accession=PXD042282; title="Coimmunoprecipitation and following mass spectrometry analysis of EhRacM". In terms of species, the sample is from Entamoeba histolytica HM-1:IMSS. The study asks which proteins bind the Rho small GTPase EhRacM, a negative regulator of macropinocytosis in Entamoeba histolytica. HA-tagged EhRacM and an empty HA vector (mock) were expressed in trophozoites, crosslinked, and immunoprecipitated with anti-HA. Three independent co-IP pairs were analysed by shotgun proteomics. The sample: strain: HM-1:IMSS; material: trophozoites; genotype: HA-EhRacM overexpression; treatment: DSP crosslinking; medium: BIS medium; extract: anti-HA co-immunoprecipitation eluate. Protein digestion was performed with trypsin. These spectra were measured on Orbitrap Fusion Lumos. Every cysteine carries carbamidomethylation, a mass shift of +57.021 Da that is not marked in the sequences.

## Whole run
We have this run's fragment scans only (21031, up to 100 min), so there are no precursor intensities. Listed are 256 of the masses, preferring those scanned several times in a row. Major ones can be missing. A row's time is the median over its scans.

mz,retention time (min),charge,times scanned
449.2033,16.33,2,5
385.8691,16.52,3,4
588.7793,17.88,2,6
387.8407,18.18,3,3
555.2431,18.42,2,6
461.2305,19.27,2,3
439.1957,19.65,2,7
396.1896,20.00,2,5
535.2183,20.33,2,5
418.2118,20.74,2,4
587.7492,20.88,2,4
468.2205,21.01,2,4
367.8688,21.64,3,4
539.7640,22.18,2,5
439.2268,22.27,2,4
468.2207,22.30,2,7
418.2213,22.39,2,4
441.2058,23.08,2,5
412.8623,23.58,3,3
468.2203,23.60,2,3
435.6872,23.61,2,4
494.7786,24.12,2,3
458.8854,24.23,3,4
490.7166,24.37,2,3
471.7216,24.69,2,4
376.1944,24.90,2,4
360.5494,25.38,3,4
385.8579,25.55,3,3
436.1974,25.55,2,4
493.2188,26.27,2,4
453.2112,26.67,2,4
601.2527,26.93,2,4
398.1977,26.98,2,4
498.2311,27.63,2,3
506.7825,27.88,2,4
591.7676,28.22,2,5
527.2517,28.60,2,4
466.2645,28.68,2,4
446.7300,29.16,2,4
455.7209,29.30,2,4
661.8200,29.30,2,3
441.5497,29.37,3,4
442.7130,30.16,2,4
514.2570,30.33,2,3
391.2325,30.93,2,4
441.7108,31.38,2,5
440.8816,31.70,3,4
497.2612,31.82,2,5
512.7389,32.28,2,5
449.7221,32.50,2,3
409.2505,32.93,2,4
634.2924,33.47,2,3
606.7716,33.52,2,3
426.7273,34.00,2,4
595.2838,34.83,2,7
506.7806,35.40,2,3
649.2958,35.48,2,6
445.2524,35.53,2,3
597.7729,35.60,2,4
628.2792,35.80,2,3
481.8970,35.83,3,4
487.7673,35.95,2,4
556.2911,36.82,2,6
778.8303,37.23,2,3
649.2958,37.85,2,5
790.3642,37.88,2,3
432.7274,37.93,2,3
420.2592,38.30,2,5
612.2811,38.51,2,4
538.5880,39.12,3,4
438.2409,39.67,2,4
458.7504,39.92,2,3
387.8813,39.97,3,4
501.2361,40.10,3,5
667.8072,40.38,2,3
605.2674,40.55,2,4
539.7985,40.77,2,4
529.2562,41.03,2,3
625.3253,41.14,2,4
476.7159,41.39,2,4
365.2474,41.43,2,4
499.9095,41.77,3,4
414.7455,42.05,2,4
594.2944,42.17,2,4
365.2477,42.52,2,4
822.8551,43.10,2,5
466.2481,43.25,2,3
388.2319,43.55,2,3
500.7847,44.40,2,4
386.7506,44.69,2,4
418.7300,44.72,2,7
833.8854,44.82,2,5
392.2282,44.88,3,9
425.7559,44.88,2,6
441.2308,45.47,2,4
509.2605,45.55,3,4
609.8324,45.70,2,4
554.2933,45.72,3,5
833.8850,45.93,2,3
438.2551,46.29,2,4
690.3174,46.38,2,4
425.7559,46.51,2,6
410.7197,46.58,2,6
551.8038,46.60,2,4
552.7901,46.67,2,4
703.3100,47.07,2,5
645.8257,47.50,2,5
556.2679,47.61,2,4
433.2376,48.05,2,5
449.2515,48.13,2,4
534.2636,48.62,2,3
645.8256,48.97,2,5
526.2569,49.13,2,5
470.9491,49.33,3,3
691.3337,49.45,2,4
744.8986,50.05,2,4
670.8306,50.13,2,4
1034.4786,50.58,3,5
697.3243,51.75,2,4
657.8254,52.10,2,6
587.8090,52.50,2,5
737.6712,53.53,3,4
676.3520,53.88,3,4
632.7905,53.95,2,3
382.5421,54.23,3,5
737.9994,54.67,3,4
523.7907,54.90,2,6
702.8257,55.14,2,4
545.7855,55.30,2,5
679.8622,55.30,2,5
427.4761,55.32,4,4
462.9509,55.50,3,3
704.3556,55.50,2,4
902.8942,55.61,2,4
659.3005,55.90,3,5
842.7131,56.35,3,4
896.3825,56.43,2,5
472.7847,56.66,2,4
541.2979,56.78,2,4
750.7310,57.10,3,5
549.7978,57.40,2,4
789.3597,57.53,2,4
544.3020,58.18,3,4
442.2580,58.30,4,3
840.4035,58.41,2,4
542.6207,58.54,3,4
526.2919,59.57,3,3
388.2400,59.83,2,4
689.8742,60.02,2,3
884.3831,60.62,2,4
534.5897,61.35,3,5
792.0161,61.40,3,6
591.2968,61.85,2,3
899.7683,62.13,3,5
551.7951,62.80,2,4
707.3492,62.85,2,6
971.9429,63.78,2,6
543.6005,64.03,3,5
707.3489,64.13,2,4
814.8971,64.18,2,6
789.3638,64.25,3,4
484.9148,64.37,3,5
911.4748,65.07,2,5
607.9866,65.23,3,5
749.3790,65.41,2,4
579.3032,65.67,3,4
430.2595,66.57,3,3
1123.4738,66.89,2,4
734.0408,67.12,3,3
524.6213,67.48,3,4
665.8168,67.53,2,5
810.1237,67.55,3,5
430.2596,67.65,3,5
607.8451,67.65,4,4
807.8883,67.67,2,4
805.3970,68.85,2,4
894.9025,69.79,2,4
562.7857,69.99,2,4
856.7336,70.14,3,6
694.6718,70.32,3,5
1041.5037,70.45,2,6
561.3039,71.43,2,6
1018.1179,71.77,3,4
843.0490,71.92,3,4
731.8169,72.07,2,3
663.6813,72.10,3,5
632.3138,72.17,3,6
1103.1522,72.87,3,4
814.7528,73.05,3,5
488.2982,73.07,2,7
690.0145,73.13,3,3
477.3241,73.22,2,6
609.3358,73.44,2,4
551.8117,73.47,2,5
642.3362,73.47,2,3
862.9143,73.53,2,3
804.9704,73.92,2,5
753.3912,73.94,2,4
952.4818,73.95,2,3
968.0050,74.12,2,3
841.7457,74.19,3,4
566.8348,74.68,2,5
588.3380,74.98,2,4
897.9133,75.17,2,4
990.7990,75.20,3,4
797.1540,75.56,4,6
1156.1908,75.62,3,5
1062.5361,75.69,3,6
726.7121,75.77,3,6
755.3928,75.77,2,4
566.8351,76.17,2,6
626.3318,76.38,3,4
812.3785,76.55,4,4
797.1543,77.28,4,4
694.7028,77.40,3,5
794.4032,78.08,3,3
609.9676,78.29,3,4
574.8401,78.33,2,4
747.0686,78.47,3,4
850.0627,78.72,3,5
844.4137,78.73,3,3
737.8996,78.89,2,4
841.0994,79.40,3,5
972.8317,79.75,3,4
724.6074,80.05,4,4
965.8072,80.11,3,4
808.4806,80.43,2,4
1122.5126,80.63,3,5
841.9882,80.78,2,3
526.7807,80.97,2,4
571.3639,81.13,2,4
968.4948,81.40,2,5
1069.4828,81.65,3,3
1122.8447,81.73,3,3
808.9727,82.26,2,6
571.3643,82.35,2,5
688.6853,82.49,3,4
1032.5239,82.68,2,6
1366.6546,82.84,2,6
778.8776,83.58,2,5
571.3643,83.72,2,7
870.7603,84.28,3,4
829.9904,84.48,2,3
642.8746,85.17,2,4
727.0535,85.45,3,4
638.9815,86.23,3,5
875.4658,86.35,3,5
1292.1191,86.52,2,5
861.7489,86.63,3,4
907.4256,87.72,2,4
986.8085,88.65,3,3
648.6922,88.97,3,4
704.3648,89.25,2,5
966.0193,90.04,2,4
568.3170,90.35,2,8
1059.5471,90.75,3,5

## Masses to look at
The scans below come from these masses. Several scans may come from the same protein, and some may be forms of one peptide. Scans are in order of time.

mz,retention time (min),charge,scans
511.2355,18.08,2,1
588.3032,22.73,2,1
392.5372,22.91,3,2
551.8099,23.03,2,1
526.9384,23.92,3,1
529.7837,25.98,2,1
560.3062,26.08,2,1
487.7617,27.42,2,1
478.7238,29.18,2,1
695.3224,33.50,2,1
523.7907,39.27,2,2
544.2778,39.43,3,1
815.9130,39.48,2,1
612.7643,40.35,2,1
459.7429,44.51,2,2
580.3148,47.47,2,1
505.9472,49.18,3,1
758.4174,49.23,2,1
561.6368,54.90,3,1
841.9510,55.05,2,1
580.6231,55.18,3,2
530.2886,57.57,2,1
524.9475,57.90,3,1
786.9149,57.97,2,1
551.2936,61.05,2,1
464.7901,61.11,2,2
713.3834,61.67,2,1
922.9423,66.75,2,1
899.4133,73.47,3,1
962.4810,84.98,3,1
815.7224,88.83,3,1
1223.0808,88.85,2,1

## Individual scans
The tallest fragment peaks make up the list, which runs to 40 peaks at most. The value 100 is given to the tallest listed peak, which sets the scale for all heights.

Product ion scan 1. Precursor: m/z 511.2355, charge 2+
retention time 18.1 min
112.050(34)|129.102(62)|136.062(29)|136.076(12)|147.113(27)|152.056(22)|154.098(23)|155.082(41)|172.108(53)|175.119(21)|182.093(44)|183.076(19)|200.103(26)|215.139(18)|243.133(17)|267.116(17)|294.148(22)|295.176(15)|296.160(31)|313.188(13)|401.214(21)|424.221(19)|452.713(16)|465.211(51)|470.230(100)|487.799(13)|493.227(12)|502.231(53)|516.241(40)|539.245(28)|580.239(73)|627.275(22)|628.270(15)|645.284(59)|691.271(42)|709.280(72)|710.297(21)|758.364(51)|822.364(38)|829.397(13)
Likeliest peptide: QALEDGNM(ox)K (99%)
Fragment annotation: 580.239 (y5), 709.280 (y6), 129.102 (y1-H2O), 645.284 (y6-CH4SO), 502.231 (precursor-H2O^2), 172.108 (a2), 465.211 (y4), 758.364 (y7-CH4SO), 182.093 (b2-H2O), 691.271 (y6-H2O), 516.241 (y5-CH4SO), 822.364 (y7), 296.160 (b3-NH3), 539.245 (b5-H2O), 147.113 (y1), 200.103 (b2), 294.148 (y2), 401.214 (y4-CH4SO), 424.221 (b4-H2O), 183.076 (b2-NH3), 215.139 (internal-LE-CO), 243.133 (internal-LE), 295.176 (b3-H2O), 313.188 (b3)

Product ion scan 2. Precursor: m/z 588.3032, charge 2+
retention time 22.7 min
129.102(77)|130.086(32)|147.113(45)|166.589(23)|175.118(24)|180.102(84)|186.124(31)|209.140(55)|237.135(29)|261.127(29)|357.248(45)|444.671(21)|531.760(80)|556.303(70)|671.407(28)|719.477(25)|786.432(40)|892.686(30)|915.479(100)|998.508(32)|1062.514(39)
Likeliest peptide: IM(ox)EDEGKPIK (99%)
Fragment annotation: 915.479 (y8), 531.760 (y9^2), 129.102 (y1-H2O), 556.303 (precursor-CH4SO^2), 147.113 (y1), 357.248 (y3), 786.432 (y7), 1062.514 (y9), 130.086 (y1-NH3), 186.124 (internal-GK), 261.127 (b2), 671.407 (y6)

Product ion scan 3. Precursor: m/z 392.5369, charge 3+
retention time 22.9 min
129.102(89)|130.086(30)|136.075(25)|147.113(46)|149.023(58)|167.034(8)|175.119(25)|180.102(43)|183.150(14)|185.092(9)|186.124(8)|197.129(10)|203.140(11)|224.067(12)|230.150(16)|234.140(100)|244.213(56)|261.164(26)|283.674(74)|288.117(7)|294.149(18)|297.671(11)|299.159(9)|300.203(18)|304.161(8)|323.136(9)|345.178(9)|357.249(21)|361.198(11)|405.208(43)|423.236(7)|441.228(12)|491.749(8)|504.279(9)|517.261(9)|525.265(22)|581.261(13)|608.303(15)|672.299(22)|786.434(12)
The same neutral mass as scan 2, at another charge and at about the same time. The peaks in common include scan 2's y1, y3 and y7.
Likeliest peptide: IM(ox)EDEGKPIK (90%)
Fragment annotation: 129.102 (y1-H2O), 147.113 (y1), 130.086 (y1-NH3), 357.249 (y3), 786.434 (y7), 197.129 (b2-CH4SO)

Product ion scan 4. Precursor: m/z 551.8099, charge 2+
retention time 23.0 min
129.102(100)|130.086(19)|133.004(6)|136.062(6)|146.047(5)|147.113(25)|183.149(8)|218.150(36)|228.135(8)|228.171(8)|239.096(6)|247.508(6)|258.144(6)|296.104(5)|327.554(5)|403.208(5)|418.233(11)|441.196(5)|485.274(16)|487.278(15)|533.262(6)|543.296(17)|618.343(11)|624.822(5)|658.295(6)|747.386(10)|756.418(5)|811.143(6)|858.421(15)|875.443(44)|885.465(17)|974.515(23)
Likeliest peptide: KVQESIAEAK (99%)
Fragment annotation: 129.102 (y1-H2O), 875.443 (y8), 218.150 (y2), 147.113 (y1), 974.515 (y9), 130.086 (y1-NH3), 543.296 (precursor-NH3^2), 885.465 (b8), 485.274 (b4), 858.421 (y8-NH3), 618.343 (y6), 418.233 (y4), 747.386 (y7), 228.171 (b2), 228.135 (internal-VQ), 756.418 (b7)

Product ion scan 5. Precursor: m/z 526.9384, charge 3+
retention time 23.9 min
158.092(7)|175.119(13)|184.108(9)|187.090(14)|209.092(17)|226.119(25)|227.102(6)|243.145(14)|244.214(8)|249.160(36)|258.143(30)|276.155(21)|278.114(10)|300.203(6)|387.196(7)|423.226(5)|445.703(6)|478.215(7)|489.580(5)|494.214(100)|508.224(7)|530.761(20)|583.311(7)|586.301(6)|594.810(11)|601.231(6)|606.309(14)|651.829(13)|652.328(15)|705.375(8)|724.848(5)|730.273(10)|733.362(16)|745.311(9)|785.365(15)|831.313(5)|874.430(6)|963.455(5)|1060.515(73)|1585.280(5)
Likeliest peptide: LYNKPEEVKSDEK (99%)
Fragment annotation: 1060.515 (y9), 249.160 (a2), 258.143 (y2-H2O), 276.155 (y2), 530.761 (y9^2), 209.092 (internal-PE-H2O), 733.362 (y12^2), 652.328 (b11^2), 187.090 (y3-H2O^2), 606.309 (y5), 243.145 (internal-NK), 651.829 (y11^2), 594.810 (b10^2), 278.114 (internal-YN), 705.375 (y6), 478.215 (y4), 583.311 (internal-PEEVK), 586.301 (b10-NH3^2), 227.102 (internal-PE), 874.430 (b7), 724.848 (y12-NH3^2), 963.455 (y8)

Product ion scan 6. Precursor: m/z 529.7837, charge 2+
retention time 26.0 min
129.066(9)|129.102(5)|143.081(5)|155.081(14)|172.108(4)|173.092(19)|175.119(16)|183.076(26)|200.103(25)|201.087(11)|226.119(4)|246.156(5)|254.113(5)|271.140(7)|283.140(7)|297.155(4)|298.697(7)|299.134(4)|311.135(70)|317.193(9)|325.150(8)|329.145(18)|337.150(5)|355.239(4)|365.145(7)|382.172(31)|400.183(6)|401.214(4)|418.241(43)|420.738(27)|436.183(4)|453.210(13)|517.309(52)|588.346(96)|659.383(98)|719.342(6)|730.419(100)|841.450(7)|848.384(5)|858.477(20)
Likeliest peptide: EAQAAAVTAAR (99%)
Fragment annotation: 730.419 (y8), 659.383 (y7), 588.346 (y6), 311.135 (b3-H2O), 517.309 (y5), 418.241 (y4), 382.172 (b4-H2O), 420.738 (y9-H2O^2), 183.076 (b2-H2O), 200.103 (internal-AQ), 858.477 (y9), 173.092 (a2), 329.145 (b3), 175.119 (y1), 453.210 (b5-H2O), 201.087 (b2), 317.193 (y3), 271.140 (internal-AQA), 841.450 (y9-NH3), 400.183 (b4), 143.081 (internal-AA), 246.156 (y2), 172.108 (internal-AQ-CO), 401.214 (y4-NH3)

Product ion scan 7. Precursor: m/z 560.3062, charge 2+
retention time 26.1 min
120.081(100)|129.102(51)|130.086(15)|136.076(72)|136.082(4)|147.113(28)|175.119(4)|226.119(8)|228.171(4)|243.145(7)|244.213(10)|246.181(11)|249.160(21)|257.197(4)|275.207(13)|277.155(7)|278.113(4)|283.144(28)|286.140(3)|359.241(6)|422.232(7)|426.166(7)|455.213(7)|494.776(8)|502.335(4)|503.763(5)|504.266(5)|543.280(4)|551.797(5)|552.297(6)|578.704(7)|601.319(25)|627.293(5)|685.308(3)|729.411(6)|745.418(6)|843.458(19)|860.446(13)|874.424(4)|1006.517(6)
Against scan 5, this peptide measures about 459.20 Da lighter. Recurring here: scan 5's b7. Moved by the same mass, divided by the ion's charge: that scan's y5 to 147.113 (y1 here), y6 to 246.181 (y2 here), y8 to 504.266 (y4 here), y9 to 601.319 (y5 here), y11^2 to 422.232 (y7^2 here).
Likeliest peptide: LYNKPEEVK (99%)
Fragment annotation: 136.076 (imm(Y)), 129.102 (y1-H2O), 147.113 (y1), 601.319 (y5), 249.160 (a2), 843.458 (y7), 130.086 (y1-NH3), 246.181 (y2), 277.155 (b2), 422.232 (y7^2), 455.213 (internal-PEEV), 243.145 (internal-NK), 552.297 (precursor-NH3^2 iso1), 1006.517 (y8), 729.411 (y6), 551.797 (precursor-NH3^2), 504.266 (y4), 503.763 (y8^2), 874.424 (b7), 228.171 (y2-H2O), 278.113 (internal-YN)

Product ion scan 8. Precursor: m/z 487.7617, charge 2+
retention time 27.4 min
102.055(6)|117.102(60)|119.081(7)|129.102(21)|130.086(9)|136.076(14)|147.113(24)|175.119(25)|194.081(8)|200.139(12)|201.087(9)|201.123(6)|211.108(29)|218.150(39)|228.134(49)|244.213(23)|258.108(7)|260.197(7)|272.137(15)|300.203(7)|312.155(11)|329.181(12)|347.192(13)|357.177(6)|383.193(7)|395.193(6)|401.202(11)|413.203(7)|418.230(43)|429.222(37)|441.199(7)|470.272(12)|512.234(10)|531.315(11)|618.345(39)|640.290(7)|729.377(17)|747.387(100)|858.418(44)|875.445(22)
Relative to scan 4, this peptide measures about 128.10 Da lighter. The peaks in common include that scan's y1, y2, y4, y6, y7 and y8. Moved by the same mass: that scan's b4 to 357.177 (b3 here).
Likeliest peptide: VQESIAEAK (99%)
Fragment annotation: 747.387 (y7), 228.134 (b2), 858.418 (y8-NH3), 418.230 (y4), 218.150 (y2), 618.345 (y6), 429.222 (y8-H2O^2), 211.108 (b2-NH3), 147.113 (y1), 875.445 (y8), 129.102 (y1-H2O), 729.377 (y7-H2O), 347.192 (y3), 329.181 (a3), 200.139 (a2), 531.315 (y5), 401.202 (y4-NH3), 130.086 (y1-NH3), 201.087 (internal-AE), 258.108 (internal-QE), 357.177 (b3), 102.055 (imm(E)), 201.123 (y2-NH3)

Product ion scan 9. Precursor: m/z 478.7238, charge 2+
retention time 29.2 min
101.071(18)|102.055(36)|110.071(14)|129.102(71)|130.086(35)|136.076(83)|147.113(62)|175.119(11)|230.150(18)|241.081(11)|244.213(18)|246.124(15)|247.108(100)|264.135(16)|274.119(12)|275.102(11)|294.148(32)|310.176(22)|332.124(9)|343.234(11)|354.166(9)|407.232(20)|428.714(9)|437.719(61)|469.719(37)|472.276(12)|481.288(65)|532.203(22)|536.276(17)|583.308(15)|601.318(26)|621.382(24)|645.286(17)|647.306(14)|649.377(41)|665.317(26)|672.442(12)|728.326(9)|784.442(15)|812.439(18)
Likeliest peptide: QYEELM(ox)K (70%) or QYEEIM(ox)K (30%)
The I/L forms fit the peaks equally well.
Fragment annotation under the best match: 136.076 (imm(Y)), 129.102 (y1-H2O), 147.113 (y1), 469.719 (precursor-H2O^2), 102.055 (imm(E)), 130.086 (y1-NH3), 294.148 (y2), 665.317 (y5), 601.318 (y5-CH4SO), 532.203 (b4-H2O), 407.232 (y3), 101.071 (a1), 230.150 (y2-CH4SO), 645.286 (b5-H2O), 536.276 (y4), 264.135 (a2), 647.306 (y5-H2O), 472.276 (y4-CH4SO), 274.119 (b2-H2O), 343.234 (y3-CH4SO), 275.102 (b2-NH3)

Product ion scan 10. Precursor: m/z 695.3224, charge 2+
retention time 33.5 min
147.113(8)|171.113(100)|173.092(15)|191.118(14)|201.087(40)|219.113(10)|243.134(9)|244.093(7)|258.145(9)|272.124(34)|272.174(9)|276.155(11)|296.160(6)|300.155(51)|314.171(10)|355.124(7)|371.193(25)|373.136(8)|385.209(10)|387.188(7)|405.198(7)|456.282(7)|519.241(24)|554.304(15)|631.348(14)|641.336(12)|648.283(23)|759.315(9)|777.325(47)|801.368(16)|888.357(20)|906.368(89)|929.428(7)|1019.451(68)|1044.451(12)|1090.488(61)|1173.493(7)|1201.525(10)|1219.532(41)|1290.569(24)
Likeliest peptide: VAEALEEENEEK (99%)
Fragment annotation: 171.113 (b2), 906.368 (y7), 1019.451 (y8), 1090.488 (y9), 300.155 (b3), 777.325 (y6), 1219.532 (y10), 201.087 (internal-AE), 272.124 (internal-AEA), 371.193 (b4), 1290.569 (y11), 519.241 (y4), 648.283 (y5), 888.357 (y7-H2O), 173.092 (internal-AE-CO), 276.155 (y2), 1201.525 (y10-H2O), 314.171 (internal-EAL), 385.209 (internal-AEAL), 759.315 (y6-H2O), 243.134 (internal-LE), 258.145 (y2-H2O), 147.113 (y1), 373.136 (internal-EEN), 244.093 (internal-EN), 387.188 (y3-H2O), 355.124 (internal-EEN-H2O), 405.198 (y3), 296.160 (internal-EAL-H2O)

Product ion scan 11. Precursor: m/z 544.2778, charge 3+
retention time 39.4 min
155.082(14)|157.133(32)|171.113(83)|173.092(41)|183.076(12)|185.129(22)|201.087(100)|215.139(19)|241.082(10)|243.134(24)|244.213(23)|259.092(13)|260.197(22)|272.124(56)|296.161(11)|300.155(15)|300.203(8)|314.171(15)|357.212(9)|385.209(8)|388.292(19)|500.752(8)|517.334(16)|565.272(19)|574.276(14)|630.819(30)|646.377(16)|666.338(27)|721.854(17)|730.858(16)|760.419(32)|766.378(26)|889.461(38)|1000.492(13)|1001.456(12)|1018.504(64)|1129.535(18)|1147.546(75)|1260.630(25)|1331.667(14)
Relative to scan 10, this peptide measures about 241.18 Da heavier. The peaks in common include that scan's b2 and b3. Shifted by that mass: that scan's y1 to 388.292 (y3 here), y2 to 517.334 (y4 here), y3 to 646.377 (y5 here), y4 to 760.419 (y6 here), y5 to 889.461 (y7 here).
Likeliest peptide: VAEALEEENEEKLK (99%)
Fragment annotation: 201.087 (internal-AE), 171.113 (b2), 1147.546 (y9), 1018.504 (y8), 272.124 (internal-AEA), 173.092 (internal-AE-CO), 889.461 (y7), 760.419 (y6), 157.133 (internal-AL-CO), 630.819 (y10^2), 666.338 (y11^2), 766.378 (y13^2), 1260.630 (y10), 243.134 (internal-LE), 185.129 (internal-AL), 260.197 (y2), 388.292 (y3), 215.139 (internal-LE-CO), 565.272 (y9-H2O^2), 1129.535 (y9-H2O), 721.854 (y12-H2O^2), 730.858 (y12^2), 517.334 (y4), 646.377 (y5), 314.171 (internal-EAL), 300.155 (b3), 1331.667 (y11), 574.276 (y9^2), 259.092 (internal-EE), 1000.492 (y8-H2O), 183.076 (internal-AE-H2O), 296.161 (internal-EAL-H2O), 241.082 (internal-EE-H2O), 500.752 (y8-H2O^2), 385.209 (internal-AEAL)

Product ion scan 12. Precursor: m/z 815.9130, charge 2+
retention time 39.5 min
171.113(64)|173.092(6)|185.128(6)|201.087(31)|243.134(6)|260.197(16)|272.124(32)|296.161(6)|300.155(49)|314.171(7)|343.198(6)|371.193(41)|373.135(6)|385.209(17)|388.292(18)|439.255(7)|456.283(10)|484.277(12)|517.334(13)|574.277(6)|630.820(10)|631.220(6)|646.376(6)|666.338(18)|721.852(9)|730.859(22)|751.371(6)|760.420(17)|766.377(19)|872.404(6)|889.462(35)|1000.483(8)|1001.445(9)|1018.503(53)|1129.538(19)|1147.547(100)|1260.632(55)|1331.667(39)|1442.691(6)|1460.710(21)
Same neutral mass as scan 11, at another charge and at about the same time. The peaks in common include scan 11's y9, y9^2, y10, y10^2, y11, y11^2, y12^2 and y13^2.
Likeliest peptide: VAEALEEENEEKLK (99%)
Fragment annotation: 1147.547 (y9), 171.113 (b2), 1260.632 (y10), 1018.503 (y8), 300.155 (b3), 371.193 (b4), 1331.667 (y11), 889.462 (y7), 272.124 (internal-AEA), 201.087 (internal-AE), 730.859 (y12^2), 1460.710 (y12), 1129.538 (y9-H2O), 766.377 (y13^2), 666.338 (y11^2), 388.292 (y3), 385.209 (internal-AEAL), 760.420 (y6), 260.197 (y2), 517.334 (y4), 484.277 (b5), 456.283 (a5), 630.820 (y10^2), 721.852 (y12-H2O^2), 314.171 (internal-EAL), 373.135 (internal-EEN), 173.092 (internal-AE-CO), 646.376 (y5), 343.198 (a4), 574.277 (y9^2), 185.128 (internal-AL), 243.134 (internal-LE), 1442.691 (y12-H2O), 296.161 (internal-EAL-H2O)

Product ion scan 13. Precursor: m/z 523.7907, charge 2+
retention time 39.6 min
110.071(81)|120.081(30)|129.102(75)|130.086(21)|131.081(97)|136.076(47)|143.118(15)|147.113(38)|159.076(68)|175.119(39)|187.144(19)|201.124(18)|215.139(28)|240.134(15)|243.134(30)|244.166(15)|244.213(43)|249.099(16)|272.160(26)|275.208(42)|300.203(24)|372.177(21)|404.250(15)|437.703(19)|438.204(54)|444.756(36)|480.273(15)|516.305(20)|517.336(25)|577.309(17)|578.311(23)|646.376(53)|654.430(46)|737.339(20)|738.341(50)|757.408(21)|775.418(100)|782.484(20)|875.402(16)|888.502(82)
Likeliest peptide: SALEELEKK (99%)
Fragment annotation: 775.418 (y6), 131.081 (a2), 888.502 (y7), 129.102 (y1-H2O), 159.076 (b2), 646.376 (y5), 275.208 (y2), 147.113 (y1), 444.756 (y7^2), 243.134 (internal-LE), 215.139 (internal-LE-CO), 272.160 (b3), 517.336 (y4), 372.177 (internal-LEE), 757.408 (y6-H2O), 130.086 (y1-NH3), 404.250 (y3), 480.273 (y8^2), 244.166 (a3)

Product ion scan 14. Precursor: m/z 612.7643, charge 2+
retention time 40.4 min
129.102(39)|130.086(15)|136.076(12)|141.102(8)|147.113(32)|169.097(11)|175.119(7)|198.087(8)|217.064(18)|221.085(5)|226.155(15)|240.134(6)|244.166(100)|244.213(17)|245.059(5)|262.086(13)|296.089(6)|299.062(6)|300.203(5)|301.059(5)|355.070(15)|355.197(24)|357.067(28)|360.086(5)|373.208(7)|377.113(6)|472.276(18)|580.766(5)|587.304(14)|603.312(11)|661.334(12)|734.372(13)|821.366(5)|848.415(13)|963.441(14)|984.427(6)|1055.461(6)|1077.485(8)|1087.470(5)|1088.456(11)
Likeliest peptide: M(ox)NDNFDVEPK (99%)
Fragment annotation: 244.166 (y2), 129.102 (y1-H2O), 147.113 (y1), 355.197 (y3-H2O), 472.276 (y4), 130.086 (y1-NH3), 226.155 (y2-H2O), 963.441 (y8), 587.304 (y5), 734.372 (y6), 262.086 (b2), 848.415 (y7), 198.087 (b2-CH4SO), 1077.485 (y9), 373.208 (y3), 377.113 (b3), 580.766 (precursor-CH4SO^2), 245.059 (b2-NH3), 360.086 (b3-NH3)

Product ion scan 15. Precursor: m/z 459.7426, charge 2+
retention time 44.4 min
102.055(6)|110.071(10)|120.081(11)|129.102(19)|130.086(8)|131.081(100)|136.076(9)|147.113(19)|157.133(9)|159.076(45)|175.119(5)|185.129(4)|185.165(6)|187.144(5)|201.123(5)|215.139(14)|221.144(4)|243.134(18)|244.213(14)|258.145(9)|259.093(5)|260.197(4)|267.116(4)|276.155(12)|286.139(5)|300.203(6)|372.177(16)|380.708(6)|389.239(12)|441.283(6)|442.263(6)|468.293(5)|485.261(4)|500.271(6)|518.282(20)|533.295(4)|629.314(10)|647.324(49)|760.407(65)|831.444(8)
Relative to scan 13, the neutral mass is about 128.10 Da lighter. Recurring here: that scan's b2 and y1. Shifted by that mass: that scan's y3 to 276.155 (y2 here), y4 to 389.239 (y3 here), y5 to 518.282 (y4 here), y6 to 647.324 (y5 here), y7 to 760.407 (y6 here).
Likeliest peptide: SALEELEK (99%)
Fragment annotation: 131.081 (a2), 760.407 (y6), 647.324 (y5), 159.076 (b2), 518.282 (y4), 147.113 (y1), 129.102 (y1-H2O), 243.134 (internal-LE), 372.177 (internal-LEE), 215.139 (internal-LE-CO), 276.155 (y2), 389.239 (y3), 629.314 (y5-H2O), 157.133 (internal-AL-CO), 258.145 (y2-H2O), 831.444 (y7), 130.086 (y1-NH3), 102.055 (imm(E)), 500.271 (y4-H2O), 380.708 (y6^2), 259.093 (internal-EE), 485.261 (internal-LEEL), 185.129 (internal-AL)

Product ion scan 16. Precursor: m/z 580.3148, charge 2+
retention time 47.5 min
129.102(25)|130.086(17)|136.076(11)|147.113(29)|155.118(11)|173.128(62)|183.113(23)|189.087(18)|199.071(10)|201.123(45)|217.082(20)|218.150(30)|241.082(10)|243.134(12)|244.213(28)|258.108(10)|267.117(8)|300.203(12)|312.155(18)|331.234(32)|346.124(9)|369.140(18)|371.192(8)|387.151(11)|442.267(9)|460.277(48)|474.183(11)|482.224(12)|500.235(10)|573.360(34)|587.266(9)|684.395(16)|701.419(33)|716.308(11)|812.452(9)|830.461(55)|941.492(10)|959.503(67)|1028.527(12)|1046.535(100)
Likeliest peptide: LSEEQIELAK (99%)
Fragment annotation: 1046.535 (y9), 959.503 (y8), 173.128 (a2), 830.461 (y7), 460.277 (y4), 201.123 (b2), 573.360 (y5), 701.419 (y6), 331.234 (y3), 218.150 (y2), 147.113 (y1), 129.102 (y1-H2O), 183.113 (b2-H2O), 217.082 (internal-SE), 369.140 (internal-EEQ-H2O), 189.087 (internal-SE-CO), 312.155 (b3-H2O), 130.086 (y1-NH3), 684.395 (y6-NH3), 1028.527 (y9-H2O), 243.134 (internal-IE), 474.183 (internal-SEEQ), 387.151 (internal-EEQ), 500.235 (internal-EEQI), 199.071 (internal-SE-H2O), 941.492 (y8-H2O), 258.108 (internal-EQ), 442.267 (y4-H2O), 587.266 (b5), 346.124 (internal-SEE), 812.452 (y7-H2O), 371.192 (internal-EQI)

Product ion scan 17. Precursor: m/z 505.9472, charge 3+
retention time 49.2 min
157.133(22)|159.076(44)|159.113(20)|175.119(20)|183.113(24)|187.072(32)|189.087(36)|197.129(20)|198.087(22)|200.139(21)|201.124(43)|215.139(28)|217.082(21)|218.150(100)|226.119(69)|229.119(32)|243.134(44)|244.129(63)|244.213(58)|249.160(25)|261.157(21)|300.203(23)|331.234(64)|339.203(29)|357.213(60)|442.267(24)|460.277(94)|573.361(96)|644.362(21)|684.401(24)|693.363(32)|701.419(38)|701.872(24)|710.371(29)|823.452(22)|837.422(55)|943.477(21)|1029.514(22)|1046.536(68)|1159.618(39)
Relative to scan 16, the neutral mass is about 356.20 Da heavier. Shared peaks include that scan's y2, y3, y4, y5, y6 and y9. Moved by the same mass: that scan's b5 to 943.477 (b8 here).
Likeliest peptide: IDKLSEEQIELAK (99%)
Fragment annotation: 218.150 (y2), 573.361 (y5), 460.277 (y4), 1046.536 (y9), 331.234 (y3), 244.129 (internal-DK), 357.213 (b3), 243.134 (internal-IE), 201.124 (a2), 1159.618 (y10), 701.419 (y6), 189.087 (internal-SE-CO), 693.363 (y12-NH3^2), 229.119 (b2), 339.203 (b3-H2O), 215.139 (internal-IE-CO), 442.267 (y4-H2O), 701.872 (y12^2), 1029.514 (y9-NH3), 644.362 (y11^2), 943.477 (b8), 217.082 (internal-SE), 200.139 (y2-H2O)

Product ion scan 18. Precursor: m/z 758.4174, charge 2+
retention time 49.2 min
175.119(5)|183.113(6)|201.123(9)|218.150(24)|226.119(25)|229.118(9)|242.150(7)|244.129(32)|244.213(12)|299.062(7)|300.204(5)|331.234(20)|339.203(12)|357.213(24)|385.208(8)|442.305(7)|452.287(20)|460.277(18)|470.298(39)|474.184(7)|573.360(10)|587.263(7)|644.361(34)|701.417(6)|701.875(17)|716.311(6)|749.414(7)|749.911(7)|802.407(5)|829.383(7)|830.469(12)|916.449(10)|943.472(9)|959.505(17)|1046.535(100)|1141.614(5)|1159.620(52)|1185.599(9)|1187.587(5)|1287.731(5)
Same neutral mass as scan 17, at another charge and at about the same time. Recurring here: scan 17's y3, y4, y5, y6, y9, y10, y11^2 and y12^2.
Likeliest peptide: IDKLSEEQIELAK (99%)
Fragment annotation: 1046.535 (y9), 1159.620 (y10), 470.298 (b4), 644.361 (y11^2), 244.129 (internal-DK), 218.150 (y2), 357.213 (b3), 452.287 (b4-H2O), 331.234 (y3), 460.277 (y4), 959.505 (y8), 701.875 (y12^2), 830.469 (y7), 339.203 (b3-H2O), 573.360 (y5), 943.472 (b8), 229.118 (b2), 1185.599 (b10), 201.123 (a2), 749.911 (precursor-NH3^2), 474.184 (internal-SEEQ), 442.305 (a4), 749.414 (precursor-H2O^2), 242.150 (internal-QI), 701.417 (y6), 1141.614 (y10-H2O)

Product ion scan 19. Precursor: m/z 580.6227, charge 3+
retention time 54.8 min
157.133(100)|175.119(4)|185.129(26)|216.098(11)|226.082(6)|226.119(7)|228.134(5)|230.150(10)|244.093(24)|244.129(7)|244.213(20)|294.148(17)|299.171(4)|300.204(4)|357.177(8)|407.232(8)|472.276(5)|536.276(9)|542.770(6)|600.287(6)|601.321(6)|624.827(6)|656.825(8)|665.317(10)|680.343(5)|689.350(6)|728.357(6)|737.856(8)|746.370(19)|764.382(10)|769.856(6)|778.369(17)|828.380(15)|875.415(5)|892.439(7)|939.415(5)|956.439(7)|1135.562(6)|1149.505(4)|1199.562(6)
Likeliest peptide: ALNELDKQYEELM(ox)K (99%)
Fragment annotation: 157.133 (a2), 185.129 (b2), 244.093 (internal-NE), 746.370 (y12-CH4SO^2), 778.369 (y12^2), 294.148 (y2), 828.380 (y6), 216.098 (internal-NE-CO), 665.317 (y5), 764.382 (y6-CH4SO), 230.150 (y2-CH4SO), 536.276 (y4), 407.232 (y3), 656.825 (y10^2), 357.177 (internal-LNE), 892.439 (y7-CH4SO), 956.439 (y7), 244.129 (internal-DK), 600.287 (y9^2), 769.856 (y12-NH3^2), 1199.562 (y9), 1135.562 (y9-CH4SO), 226.082 (internal-NE-H2O), 542.770 (y8^2), 601.321 (y5-CH4SO), 624.827 (y10-CH4SO^2), 228.134 (internal-LN), 472.276 (y4-CH4SO), 939.415 (y7-NH3), 299.171 (b3)

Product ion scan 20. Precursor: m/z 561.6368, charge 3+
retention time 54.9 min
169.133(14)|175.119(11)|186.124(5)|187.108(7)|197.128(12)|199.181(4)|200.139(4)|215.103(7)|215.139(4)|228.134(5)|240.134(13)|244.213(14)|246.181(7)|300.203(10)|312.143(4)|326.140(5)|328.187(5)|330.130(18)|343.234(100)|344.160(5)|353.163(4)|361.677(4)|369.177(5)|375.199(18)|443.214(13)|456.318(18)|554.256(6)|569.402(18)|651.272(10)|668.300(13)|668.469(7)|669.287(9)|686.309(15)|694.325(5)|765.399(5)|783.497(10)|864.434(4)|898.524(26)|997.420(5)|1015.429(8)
Likeliest peptide: EKEGQNVDDVLIPVK (99%)
Fragment annotation: 343.234 (y3), 898.524 (y8), 569.402 (y5), 456.318 (y4), 330.130 (internal-VDD), 686.309 (b6), 169.133 (internal-PV-CO), 443.214 (internal-DDVL), 668.300 (b6-H2O), 240.134 (b2-H2O), 197.128 (internal-PV), 783.497 (y7), 669.287 (b6-NH3), 1015.429 (b9), 187.108 (internal-VD-CO), 215.103 (internal-VD), 668.469 (y6), 246.181 (y2), 554.256 (b5-H2O), 328.187 (internal-DVL), 997.420 (b9-H2O), 369.177 (b3-H2O)

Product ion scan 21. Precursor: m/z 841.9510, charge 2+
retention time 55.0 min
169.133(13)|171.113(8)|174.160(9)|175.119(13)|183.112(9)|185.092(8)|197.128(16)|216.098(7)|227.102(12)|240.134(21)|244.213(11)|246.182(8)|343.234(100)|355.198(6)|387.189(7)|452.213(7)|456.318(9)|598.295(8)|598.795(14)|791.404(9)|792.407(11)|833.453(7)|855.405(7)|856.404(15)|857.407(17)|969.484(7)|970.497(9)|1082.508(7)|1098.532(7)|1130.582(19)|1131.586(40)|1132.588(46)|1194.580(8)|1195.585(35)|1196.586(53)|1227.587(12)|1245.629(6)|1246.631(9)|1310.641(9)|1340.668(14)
The same neutral mass as scan 20, at another charge and at about the same time. Recurring here: scan 20's y2, y3 and y4.
Likeliest peptide: EKEGQNVDDVLIPVK (90%)
Fragment annotation: 343.234 (y3), 240.134 (b2-H2O), 1340.668 (b12), 1227.587 (b11), 456.318 (y4), 246.182 (y2), 387.189 (b3)

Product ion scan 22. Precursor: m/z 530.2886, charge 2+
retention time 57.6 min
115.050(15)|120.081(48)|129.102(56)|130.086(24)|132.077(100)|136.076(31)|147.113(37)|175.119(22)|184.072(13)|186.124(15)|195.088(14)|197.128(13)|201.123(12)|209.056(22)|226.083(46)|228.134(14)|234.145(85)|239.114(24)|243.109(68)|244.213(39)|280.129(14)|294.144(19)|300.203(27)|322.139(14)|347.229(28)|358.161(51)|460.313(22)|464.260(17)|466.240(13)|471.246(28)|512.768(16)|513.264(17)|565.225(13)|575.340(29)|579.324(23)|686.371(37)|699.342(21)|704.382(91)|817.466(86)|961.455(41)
Likeliest peptide: NQIEDLISK (99%)
Fragment annotation: 704.382 (y6), 817.466 (y7), 234.145 (y2), 243.109 (b2), 129.102 (y1-H2O), 358.161 (internal-IED), 226.083 (b2-NH3), 686.371 (y6-H2O), 147.113 (y1), 575.340 (y5), 471.246 (internal-IEDL), 347.229 (y3), 130.086 (y1-NH3), 460.313 (y4), 464.260 (y8-H2O^2), 201.123 (internal-IS)

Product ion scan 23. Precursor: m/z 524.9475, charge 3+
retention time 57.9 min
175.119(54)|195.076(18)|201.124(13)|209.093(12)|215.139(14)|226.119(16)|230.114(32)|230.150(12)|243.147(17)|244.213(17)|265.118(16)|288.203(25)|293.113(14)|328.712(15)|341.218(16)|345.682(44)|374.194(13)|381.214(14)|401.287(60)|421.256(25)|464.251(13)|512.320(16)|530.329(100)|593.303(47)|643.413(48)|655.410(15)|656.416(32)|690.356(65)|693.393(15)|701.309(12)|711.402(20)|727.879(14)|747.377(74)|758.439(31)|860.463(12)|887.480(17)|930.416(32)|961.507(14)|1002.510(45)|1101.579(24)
Likeliest peptide: TQNKVDEDLELLR (99%)
Fragment annotation: 530.329 (y4), 401.287 (y3), 175.119 (y1), 643.413 (y5), 1002.510 (y8), 230.114 (b2), 930.416 (b8), 758.439 (y6), 288.203 (y2), 1101.579 (y9), 887.480 (y7), 243.147 (internal-NK), 512.320 (y4-H2O), 727.879 (y12-NH3^2)
Likely interfering peptide: TKPSPVTLGPGDFVR, 3+, precursor 524.29. Ions: 230.150 (b2), 421.256 (y3), 593.303 (y5), 690.356 (y6), 711.402 (b7), 747.377 (y7), 860.463 (y8), 961.507 (y9)

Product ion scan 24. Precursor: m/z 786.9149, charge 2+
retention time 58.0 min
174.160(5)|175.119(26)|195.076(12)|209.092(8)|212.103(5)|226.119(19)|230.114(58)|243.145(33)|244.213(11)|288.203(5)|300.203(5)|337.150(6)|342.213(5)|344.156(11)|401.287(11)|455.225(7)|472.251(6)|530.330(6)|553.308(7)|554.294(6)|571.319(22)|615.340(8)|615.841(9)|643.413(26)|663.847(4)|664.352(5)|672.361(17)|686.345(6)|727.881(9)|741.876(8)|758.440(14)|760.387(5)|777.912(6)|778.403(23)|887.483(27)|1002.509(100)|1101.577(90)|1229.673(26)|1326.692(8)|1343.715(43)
The same neutral mass as scan 23, at another charge and at about the same time. The peaks in common include that scan's y2, y3, y4, y5, y6, y7, y8 and y9.
Likeliest peptide: TQNKVDEDLELLR (99%)
Fragment annotation: 1002.509 (y8), 1101.577 (y9), 230.114 (b2), 1343.715 (y11), 243.145 (internal-NK), 887.483 (y7), 1229.673 (y10), 175.119 (y1), 643.413 (y5), 778.403 (precursor-NH3^2), 571.319 (b5), 672.361 (y11^2), 758.440 (y6), 344.156 (b3), 401.287 (y3), 615.841 (y10^2 iso1), 727.881 (y12-NH3^2), 615.340 (y10^2), 1326.692 (y11-NH3), 553.308 (b5-H2O), 455.225 (b4-NH3), 777.912 (precursor-H2O^2), 472.251 (b4), 686.345 (b6), 554.294 (b5-NH3), 530.330 (y4), 342.213 (internal-NKV), 288.203 (y2), 212.103 (b2-H2O), 664.352 (y11-NH3^2 iso1), 663.847 (y11-NH3^2)

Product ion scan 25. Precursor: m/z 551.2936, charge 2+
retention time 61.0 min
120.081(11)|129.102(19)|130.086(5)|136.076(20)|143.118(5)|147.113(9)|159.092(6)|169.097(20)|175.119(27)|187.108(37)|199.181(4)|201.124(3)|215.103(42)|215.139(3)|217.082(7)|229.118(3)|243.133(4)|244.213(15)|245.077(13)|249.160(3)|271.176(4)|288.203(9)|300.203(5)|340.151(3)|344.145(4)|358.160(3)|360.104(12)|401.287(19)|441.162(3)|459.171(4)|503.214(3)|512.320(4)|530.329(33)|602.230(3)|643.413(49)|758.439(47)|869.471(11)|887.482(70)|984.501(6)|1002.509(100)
Relative to scan 24, this peptide measures about 471.24 Da lighter. Shared peaks include that scan's y1, y2, y3, y4, y5, y6, y7 and y8. Shifted by that mass: that scan's b6 to 215.103 (b2 here).
Likeliest peptide: VDEDLELLR (99%)
Fragment annotation: 1002.509 (y8), 887.482 (y7), 643.413 (y5), 758.439 (y6), 215.103 (b2), 187.108 (a2), 530.329 (y4), 175.119 (y1), 401.287 (y3), 245.077 (internal-DE), 360.104 (internal-DED), 869.471 (y7-H2O), 288.203 (y2), 217.082 (internal-DE-CO), 984.501 (y8-H2O), 243.133 (internal-LE), 512.320 (y4-H2O), 459.171 (b4), 344.145 (b3), 271.176 (y2-NH3), 201.124 (internal-DL-CO), 358.160 (internal-EDL), 441.162 (b4-H2O), 215.139 (internal-LE-CO), 340.151 (internal-EDL-H2O), 229.118 (internal-DL)

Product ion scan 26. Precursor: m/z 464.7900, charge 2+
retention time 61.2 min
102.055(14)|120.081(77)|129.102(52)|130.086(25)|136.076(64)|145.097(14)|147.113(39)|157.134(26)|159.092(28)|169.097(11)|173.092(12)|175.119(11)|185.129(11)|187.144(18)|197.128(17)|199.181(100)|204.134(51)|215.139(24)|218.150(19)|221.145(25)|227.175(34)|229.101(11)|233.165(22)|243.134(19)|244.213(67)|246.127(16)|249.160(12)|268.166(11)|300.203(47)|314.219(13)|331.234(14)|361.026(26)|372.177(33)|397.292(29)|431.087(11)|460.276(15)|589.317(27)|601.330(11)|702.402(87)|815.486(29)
Likeliest peptide: LLIEEIAK (99%)
Fragment annotation: 199.181 (a2), 702.402 (y6), 129.102 (y1-H2O), 147.113 (y1), 227.175 (b2), 372.177 (internal-IEE), 815.486 (y7), 589.317 (y5), 130.086 (y1-NH3), 218.150 (y2), 460.276 (y4), 331.234 (y3), 102.055 (imm(E))

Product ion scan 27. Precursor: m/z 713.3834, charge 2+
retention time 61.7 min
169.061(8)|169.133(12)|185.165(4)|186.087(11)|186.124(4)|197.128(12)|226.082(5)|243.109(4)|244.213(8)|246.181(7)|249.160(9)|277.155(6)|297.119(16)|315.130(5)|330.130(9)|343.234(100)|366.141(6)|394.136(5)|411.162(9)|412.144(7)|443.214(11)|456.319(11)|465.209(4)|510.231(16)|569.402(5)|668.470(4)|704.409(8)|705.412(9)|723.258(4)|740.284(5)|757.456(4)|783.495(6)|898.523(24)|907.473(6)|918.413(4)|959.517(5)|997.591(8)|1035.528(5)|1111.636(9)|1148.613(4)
Relative to scan 21, the neutral mass is about 257.14 Da lighter. Recurring here: scan 21's y2, y3 and y4.
Likeliest peptide: EGQNVDDVLIPVK (99%)
Fragment annotation: 343.234 (y3), 898.523 (y8), 297.119 (b3-H2O), 510.231 (b5-H2O), 197.128 (internal-PV), 169.133 (internal-PV-CO), 443.214 (internal-DDVL), 456.319 (y4), 186.087 (internal-GQ), 1111.636 (y10), 411.162 (b4-H2O), 330.130 (internal-VDD), 169.061 (b2-H2O), 997.591 (y9), 246.181 (y2), 412.144 (b4-NH3), 783.495 (y7), 315.130 (b3), 569.402 (y5), 740.284 (b7-H2O), 243.109 (internal-QN), 668.470 (y6)

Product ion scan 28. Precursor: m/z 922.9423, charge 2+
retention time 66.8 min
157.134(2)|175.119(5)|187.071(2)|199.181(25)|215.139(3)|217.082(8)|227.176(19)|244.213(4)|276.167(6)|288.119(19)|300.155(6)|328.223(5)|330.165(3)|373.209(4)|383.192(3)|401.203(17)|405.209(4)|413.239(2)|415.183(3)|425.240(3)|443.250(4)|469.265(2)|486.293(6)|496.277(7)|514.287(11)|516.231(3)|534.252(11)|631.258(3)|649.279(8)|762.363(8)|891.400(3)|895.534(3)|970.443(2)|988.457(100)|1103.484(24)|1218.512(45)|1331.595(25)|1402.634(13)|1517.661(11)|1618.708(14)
Likeliest peptide: LLTDALDDPELDEETR (99%)
Fragment annotation: 988.457 (y8), 1218.512 (y10), 199.181 (a2), 1331.595 (y11), 1103.484 (y9), 227.176 (b2), 288.119 (internal-TDA), 401.203 (internal-LTDA), 1618.708 (y14), 1402.634 (y12), 514.287 (b5), 534.252 (y4), 1517.661 (y13), 649.279 (y5), 217.082 (internal-TD), 762.363 (y6), 496.277 (b5-H2O), 276.167 (y2), 486.293 (a5), 300.155 (internal-DAL), 328.223 (b3), 175.119 (y1), 443.250 (b4), 405.209 (y3), 330.165 (internal-LTD), 215.139 (internal-LT), 425.240 (b4-H2O), 415.183 (internal-DALD), 891.400 (y7), 970.443 (y8-H2O), 187.071 (internal-DA)

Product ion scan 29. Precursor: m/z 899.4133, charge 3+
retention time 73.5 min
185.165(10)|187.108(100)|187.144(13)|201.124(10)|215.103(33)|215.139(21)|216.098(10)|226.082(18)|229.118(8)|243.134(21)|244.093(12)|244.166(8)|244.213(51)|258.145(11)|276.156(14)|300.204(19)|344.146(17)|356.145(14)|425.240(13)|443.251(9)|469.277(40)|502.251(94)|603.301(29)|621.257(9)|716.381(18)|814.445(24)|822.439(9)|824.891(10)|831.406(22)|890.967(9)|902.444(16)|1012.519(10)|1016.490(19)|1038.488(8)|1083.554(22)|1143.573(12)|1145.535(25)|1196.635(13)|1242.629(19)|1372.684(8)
Likeliest peptide: DVENYENAIKDM(ox)IENADITPEEK (99%)
Fragment annotation: 187.108 (a2), 502.251 (y4), 215.103 (b2), 603.301 (y5), 1145.535 (y10), 831.406 (y7), 243.134 (internal-IE), 215.139 (internal-IT), 1016.490 (y9), 226.082 (internal-EN-H2O), 716.381 (y6), 344.146 (b3), 902.444 (y8), 276.156 (y2), 356.145 (internal-PEE), 187.144 (internal-IT-CO), 244.093 (internal-EN), 258.145 (y2-H2O), 201.124 (internal-VE-CO), 216.098 (internal-EN-CO), 824.891 (y14^2), 621.257 (b5), 229.118 (internal-VE), 1038.488 (y18^2)

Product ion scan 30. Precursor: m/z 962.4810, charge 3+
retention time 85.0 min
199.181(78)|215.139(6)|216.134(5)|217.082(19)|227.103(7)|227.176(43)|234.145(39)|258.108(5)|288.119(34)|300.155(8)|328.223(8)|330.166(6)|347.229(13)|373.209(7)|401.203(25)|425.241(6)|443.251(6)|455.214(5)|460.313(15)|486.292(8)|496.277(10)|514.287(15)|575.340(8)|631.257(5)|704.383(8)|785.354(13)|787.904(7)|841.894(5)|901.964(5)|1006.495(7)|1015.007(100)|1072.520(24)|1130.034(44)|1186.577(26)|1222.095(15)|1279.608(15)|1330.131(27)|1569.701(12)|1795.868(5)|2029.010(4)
Compared with scan 28, this peptide measures about 1040.55 Da heavier. Recurring here: scan 28's b2, b3, b4 and b5. Moved by the same mass: scan 28's y8 to 2029.010 (y17 here).
Likeliest peptide: LLTDALDDPELDEETRNQIEDLISK (99%)
Fragment annotation: 1015.007 (y17^2), 199.181 (a2), 1130.034 (y19^2), 227.176 (b2), 234.145 (y2), 288.119 (internal-TDA), 1330.131 (y23^2), 1186.577 (y20^2), 401.203 (internal-LTDA), 1072.520 (y18^2), 217.082 (internal-TD), 514.287 (b5), 460.313 (y4), 1222.095 (y21^2), 1279.608 (y22^2), 347.229 (y3), 496.277 (b5-H2O), 575.340 (y5), 486.292 (a5), 300.155 (internal-DAL), 704.383 (y6), 328.223 (b3), 1006.495 (y17-NH3^2), 787.904 (y13^2), 227.103 (internal-PE), 443.251 (b4), 215.139 (internal-LT), 425.241 (b4-H2O), 330.166 (internal-LTD), 455.214 (internal-DPEL), 901.964 (y15^2), 216.134 (y2-H2O), 2029.010 (y17)

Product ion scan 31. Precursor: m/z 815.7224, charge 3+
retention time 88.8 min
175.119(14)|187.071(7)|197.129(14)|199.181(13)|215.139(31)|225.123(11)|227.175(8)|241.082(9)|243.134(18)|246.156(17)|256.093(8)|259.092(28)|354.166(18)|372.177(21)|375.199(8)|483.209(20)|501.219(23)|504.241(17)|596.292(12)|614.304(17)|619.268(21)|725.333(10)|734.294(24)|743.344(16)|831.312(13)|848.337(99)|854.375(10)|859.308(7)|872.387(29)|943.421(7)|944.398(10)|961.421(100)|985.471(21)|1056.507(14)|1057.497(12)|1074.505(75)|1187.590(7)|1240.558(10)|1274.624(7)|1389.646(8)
Likeliest peptide: EIEEIEELADSIILNDDEEAR (99%)
Fragment annotation: 961.421 (y8), 848.337 (y7), 1074.505 (y9), 215.139 (a2), 872.387 (b7), 259.092 (internal-EE), 734.294 (y6), 501.219 (b4), 619.268 (y5), 372.177 (b3), 985.471 (b8), 483.209 (b4-H2O), 354.166 (b3-H2O), 243.134 (b2), 504.241 (y4), 614.304 (b5), 246.156 (y2), 743.344 (b6), 1056.507 (b9), 175.119 (y1), 199.181 (internal-II-CO), 831.312 (y7-NH3), 596.292 (b5-H2O), 225.123 (b2-H2O), 944.398 (y8-NH3), 1240.558 (b11-H2O), 854.375 (b7-H2O), 725.333 (b6-H2O), 241.082 (internal-EE-H2O), 1389.646 (y12), 375.199 (y3), 227.175 (internal-II), 187.071 (internal-AD), 1274.624 (y11), 1187.590 (y10)

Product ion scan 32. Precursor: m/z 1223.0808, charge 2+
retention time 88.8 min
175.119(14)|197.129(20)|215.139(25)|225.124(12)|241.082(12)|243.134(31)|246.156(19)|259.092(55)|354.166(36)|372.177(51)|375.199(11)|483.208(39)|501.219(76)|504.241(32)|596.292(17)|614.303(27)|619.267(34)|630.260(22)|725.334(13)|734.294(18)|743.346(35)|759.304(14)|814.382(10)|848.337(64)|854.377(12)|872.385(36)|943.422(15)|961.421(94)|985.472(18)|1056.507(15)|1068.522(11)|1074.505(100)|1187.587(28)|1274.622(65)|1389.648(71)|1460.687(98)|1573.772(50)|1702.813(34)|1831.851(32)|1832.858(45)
The same neutral mass as scan 31, at another charge and at about the same time. Recurring here: scan 31's y5, y6, y7, y8, y9, y10, y11 and y12.
Likeliest peptide: EIEEIEELADSIILNDDEEAR (99%)
Fragment annotation: 1074.505 (y9), 1460.687 (y13), 961.421 (y8), 501.219 (b4), 1389.648 (y12), 1274.622 (y11), 848.337 (y7), 259.092 (internal-EE), 372.177 (b3), 1573.772 (y14), 1832.858 (y16 iso1), 483.208 (b4-H2O), 354.166 (b3-H2O), 872.385 (b7), 743.346 (b6), 619.267 (y5), 1702.813 (y15), 504.241 (y4), 1831.851 (y16), 243.134 (b2), 1187.587 (y10), 614.303 (b5), 215.139 (a2), 246.156 (y2), 985.472 (b8), 734.294 (y6), 596.292 (b5-H2O), 1056.507 (b9), 175.119 (y1), 725.334 (b6-H2O), 241.082 (internal-EE-H2O), 854.377 (b7-H2O), 225.124 (b2-H2O), 375.199 (y3)

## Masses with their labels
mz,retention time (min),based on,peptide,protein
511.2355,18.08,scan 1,QALEDGNM(ox)K,Uncharacterized protein (C4M946)
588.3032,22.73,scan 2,IM(ox)EDEGKPIK,Uncharacterized protein (C4M946)
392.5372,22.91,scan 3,IM(ox)EDEGKPIK,Uncharacterized protein (C4M946)
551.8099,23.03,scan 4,KVQESIAEAK,Uncharacterized protein (C4M946)
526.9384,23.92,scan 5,LYNKPEEVKSDEK,Uncharacterized protein (C4M946)
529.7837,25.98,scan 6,EAQAAAVTAAR,Uncharacterized protein (C4M946)
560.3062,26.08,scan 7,LYNKPEEVK,Uncharacterized protein (C4M946)
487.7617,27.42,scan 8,VQESIAEAK,Uncharacterized protein (C4M946)
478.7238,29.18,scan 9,QYEELM(ox)K (I or L uncertain),Uncharacterized protein (C4M946)
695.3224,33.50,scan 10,VAEALEEENEEK,Uncharacterized protein (C4M946)
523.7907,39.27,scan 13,SALEELEKK,Uncharacterized protein (C4M946)
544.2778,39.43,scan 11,VAEALEEENEEKLK,Uncharacterized protein (C4M946)
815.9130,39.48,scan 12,VAEALEEENEEKLK,Uncharacterized protein (C4M946)
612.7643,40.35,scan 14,M(ox)NDNFDVEPK,Uncharacterized protein (C4M946)
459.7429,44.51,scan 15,SALEELEK,Uncharacterized protein (C4M946)
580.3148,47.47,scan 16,LSEEQIELAK,Uncharacterized protein (C4M946)
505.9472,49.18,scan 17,IDKLSEEQIELAK,Uncharacterized protein (C4M946)
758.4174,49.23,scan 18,IDKLSEEQIELAK,Uncharacterized protein (C4M946)
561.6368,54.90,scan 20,EKEGQNVDDVLIPVK,Uncharacterized protein (C4M946)
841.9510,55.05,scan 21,EKEGQNVDDVLIPVK,Uncharacterized protein (C4M946)
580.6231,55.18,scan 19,ALNELDKQYEELM(ox)K,Uncharacterized protein (C4M946)
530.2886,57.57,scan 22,NQIEDLISK,Uncharacterized protein (C4M946)
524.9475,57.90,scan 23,TQNKVDEDLELLR,Uncharacterized protein (C4M946)
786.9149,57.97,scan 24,TQNKVDEDLELLR,Uncharacterized protein (C4M946)
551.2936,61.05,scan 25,VDEDLELLR,Uncharacterized protein (C4M946)
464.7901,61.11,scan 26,LLIEEIAK,Uncharacterized protein (C4M946)
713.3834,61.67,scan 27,EGQNVDDVLIPVK,Uncharacterized protein (C4M946)
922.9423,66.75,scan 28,LLTDALDDPELDEETR,Uncharacterized protein (C4M946)
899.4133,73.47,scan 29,DVENYENAIKDM(ox)IENADITPEEK,Uncharacterized protein (C4M946)
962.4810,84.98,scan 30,LLTDALDDPELDEETRNQIEDLISK,Uncharacterized protein (C4M946)
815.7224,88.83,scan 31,EIEEIEELADSIILNDDEEAR,Uncharacterized protein (C4M946)
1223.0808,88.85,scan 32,EIEEIEELADSIILNDDEEAR,Uncharacterized protein (C4M946)

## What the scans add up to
- Scans 1, 2, 3, 4, 5, 6, 7, 8, 9, 10, 11, 12, 13, 14, 15, 16, 17, 18, 19, 20, 21, 22, 23, 24, 25, 26, 27, 28, 29, 30, 31 and 32: 26 peptides of Uncharacterized protein (EHI_083620, C4M946). These scans cover residues 799-808, 813-825, 855-880, 902-914, 922-950, 955-977, 1007-1028, 1096-1118, 1169-1178, 1206-1219, 1243-1252 and 1333-1357 of its 1653 residues.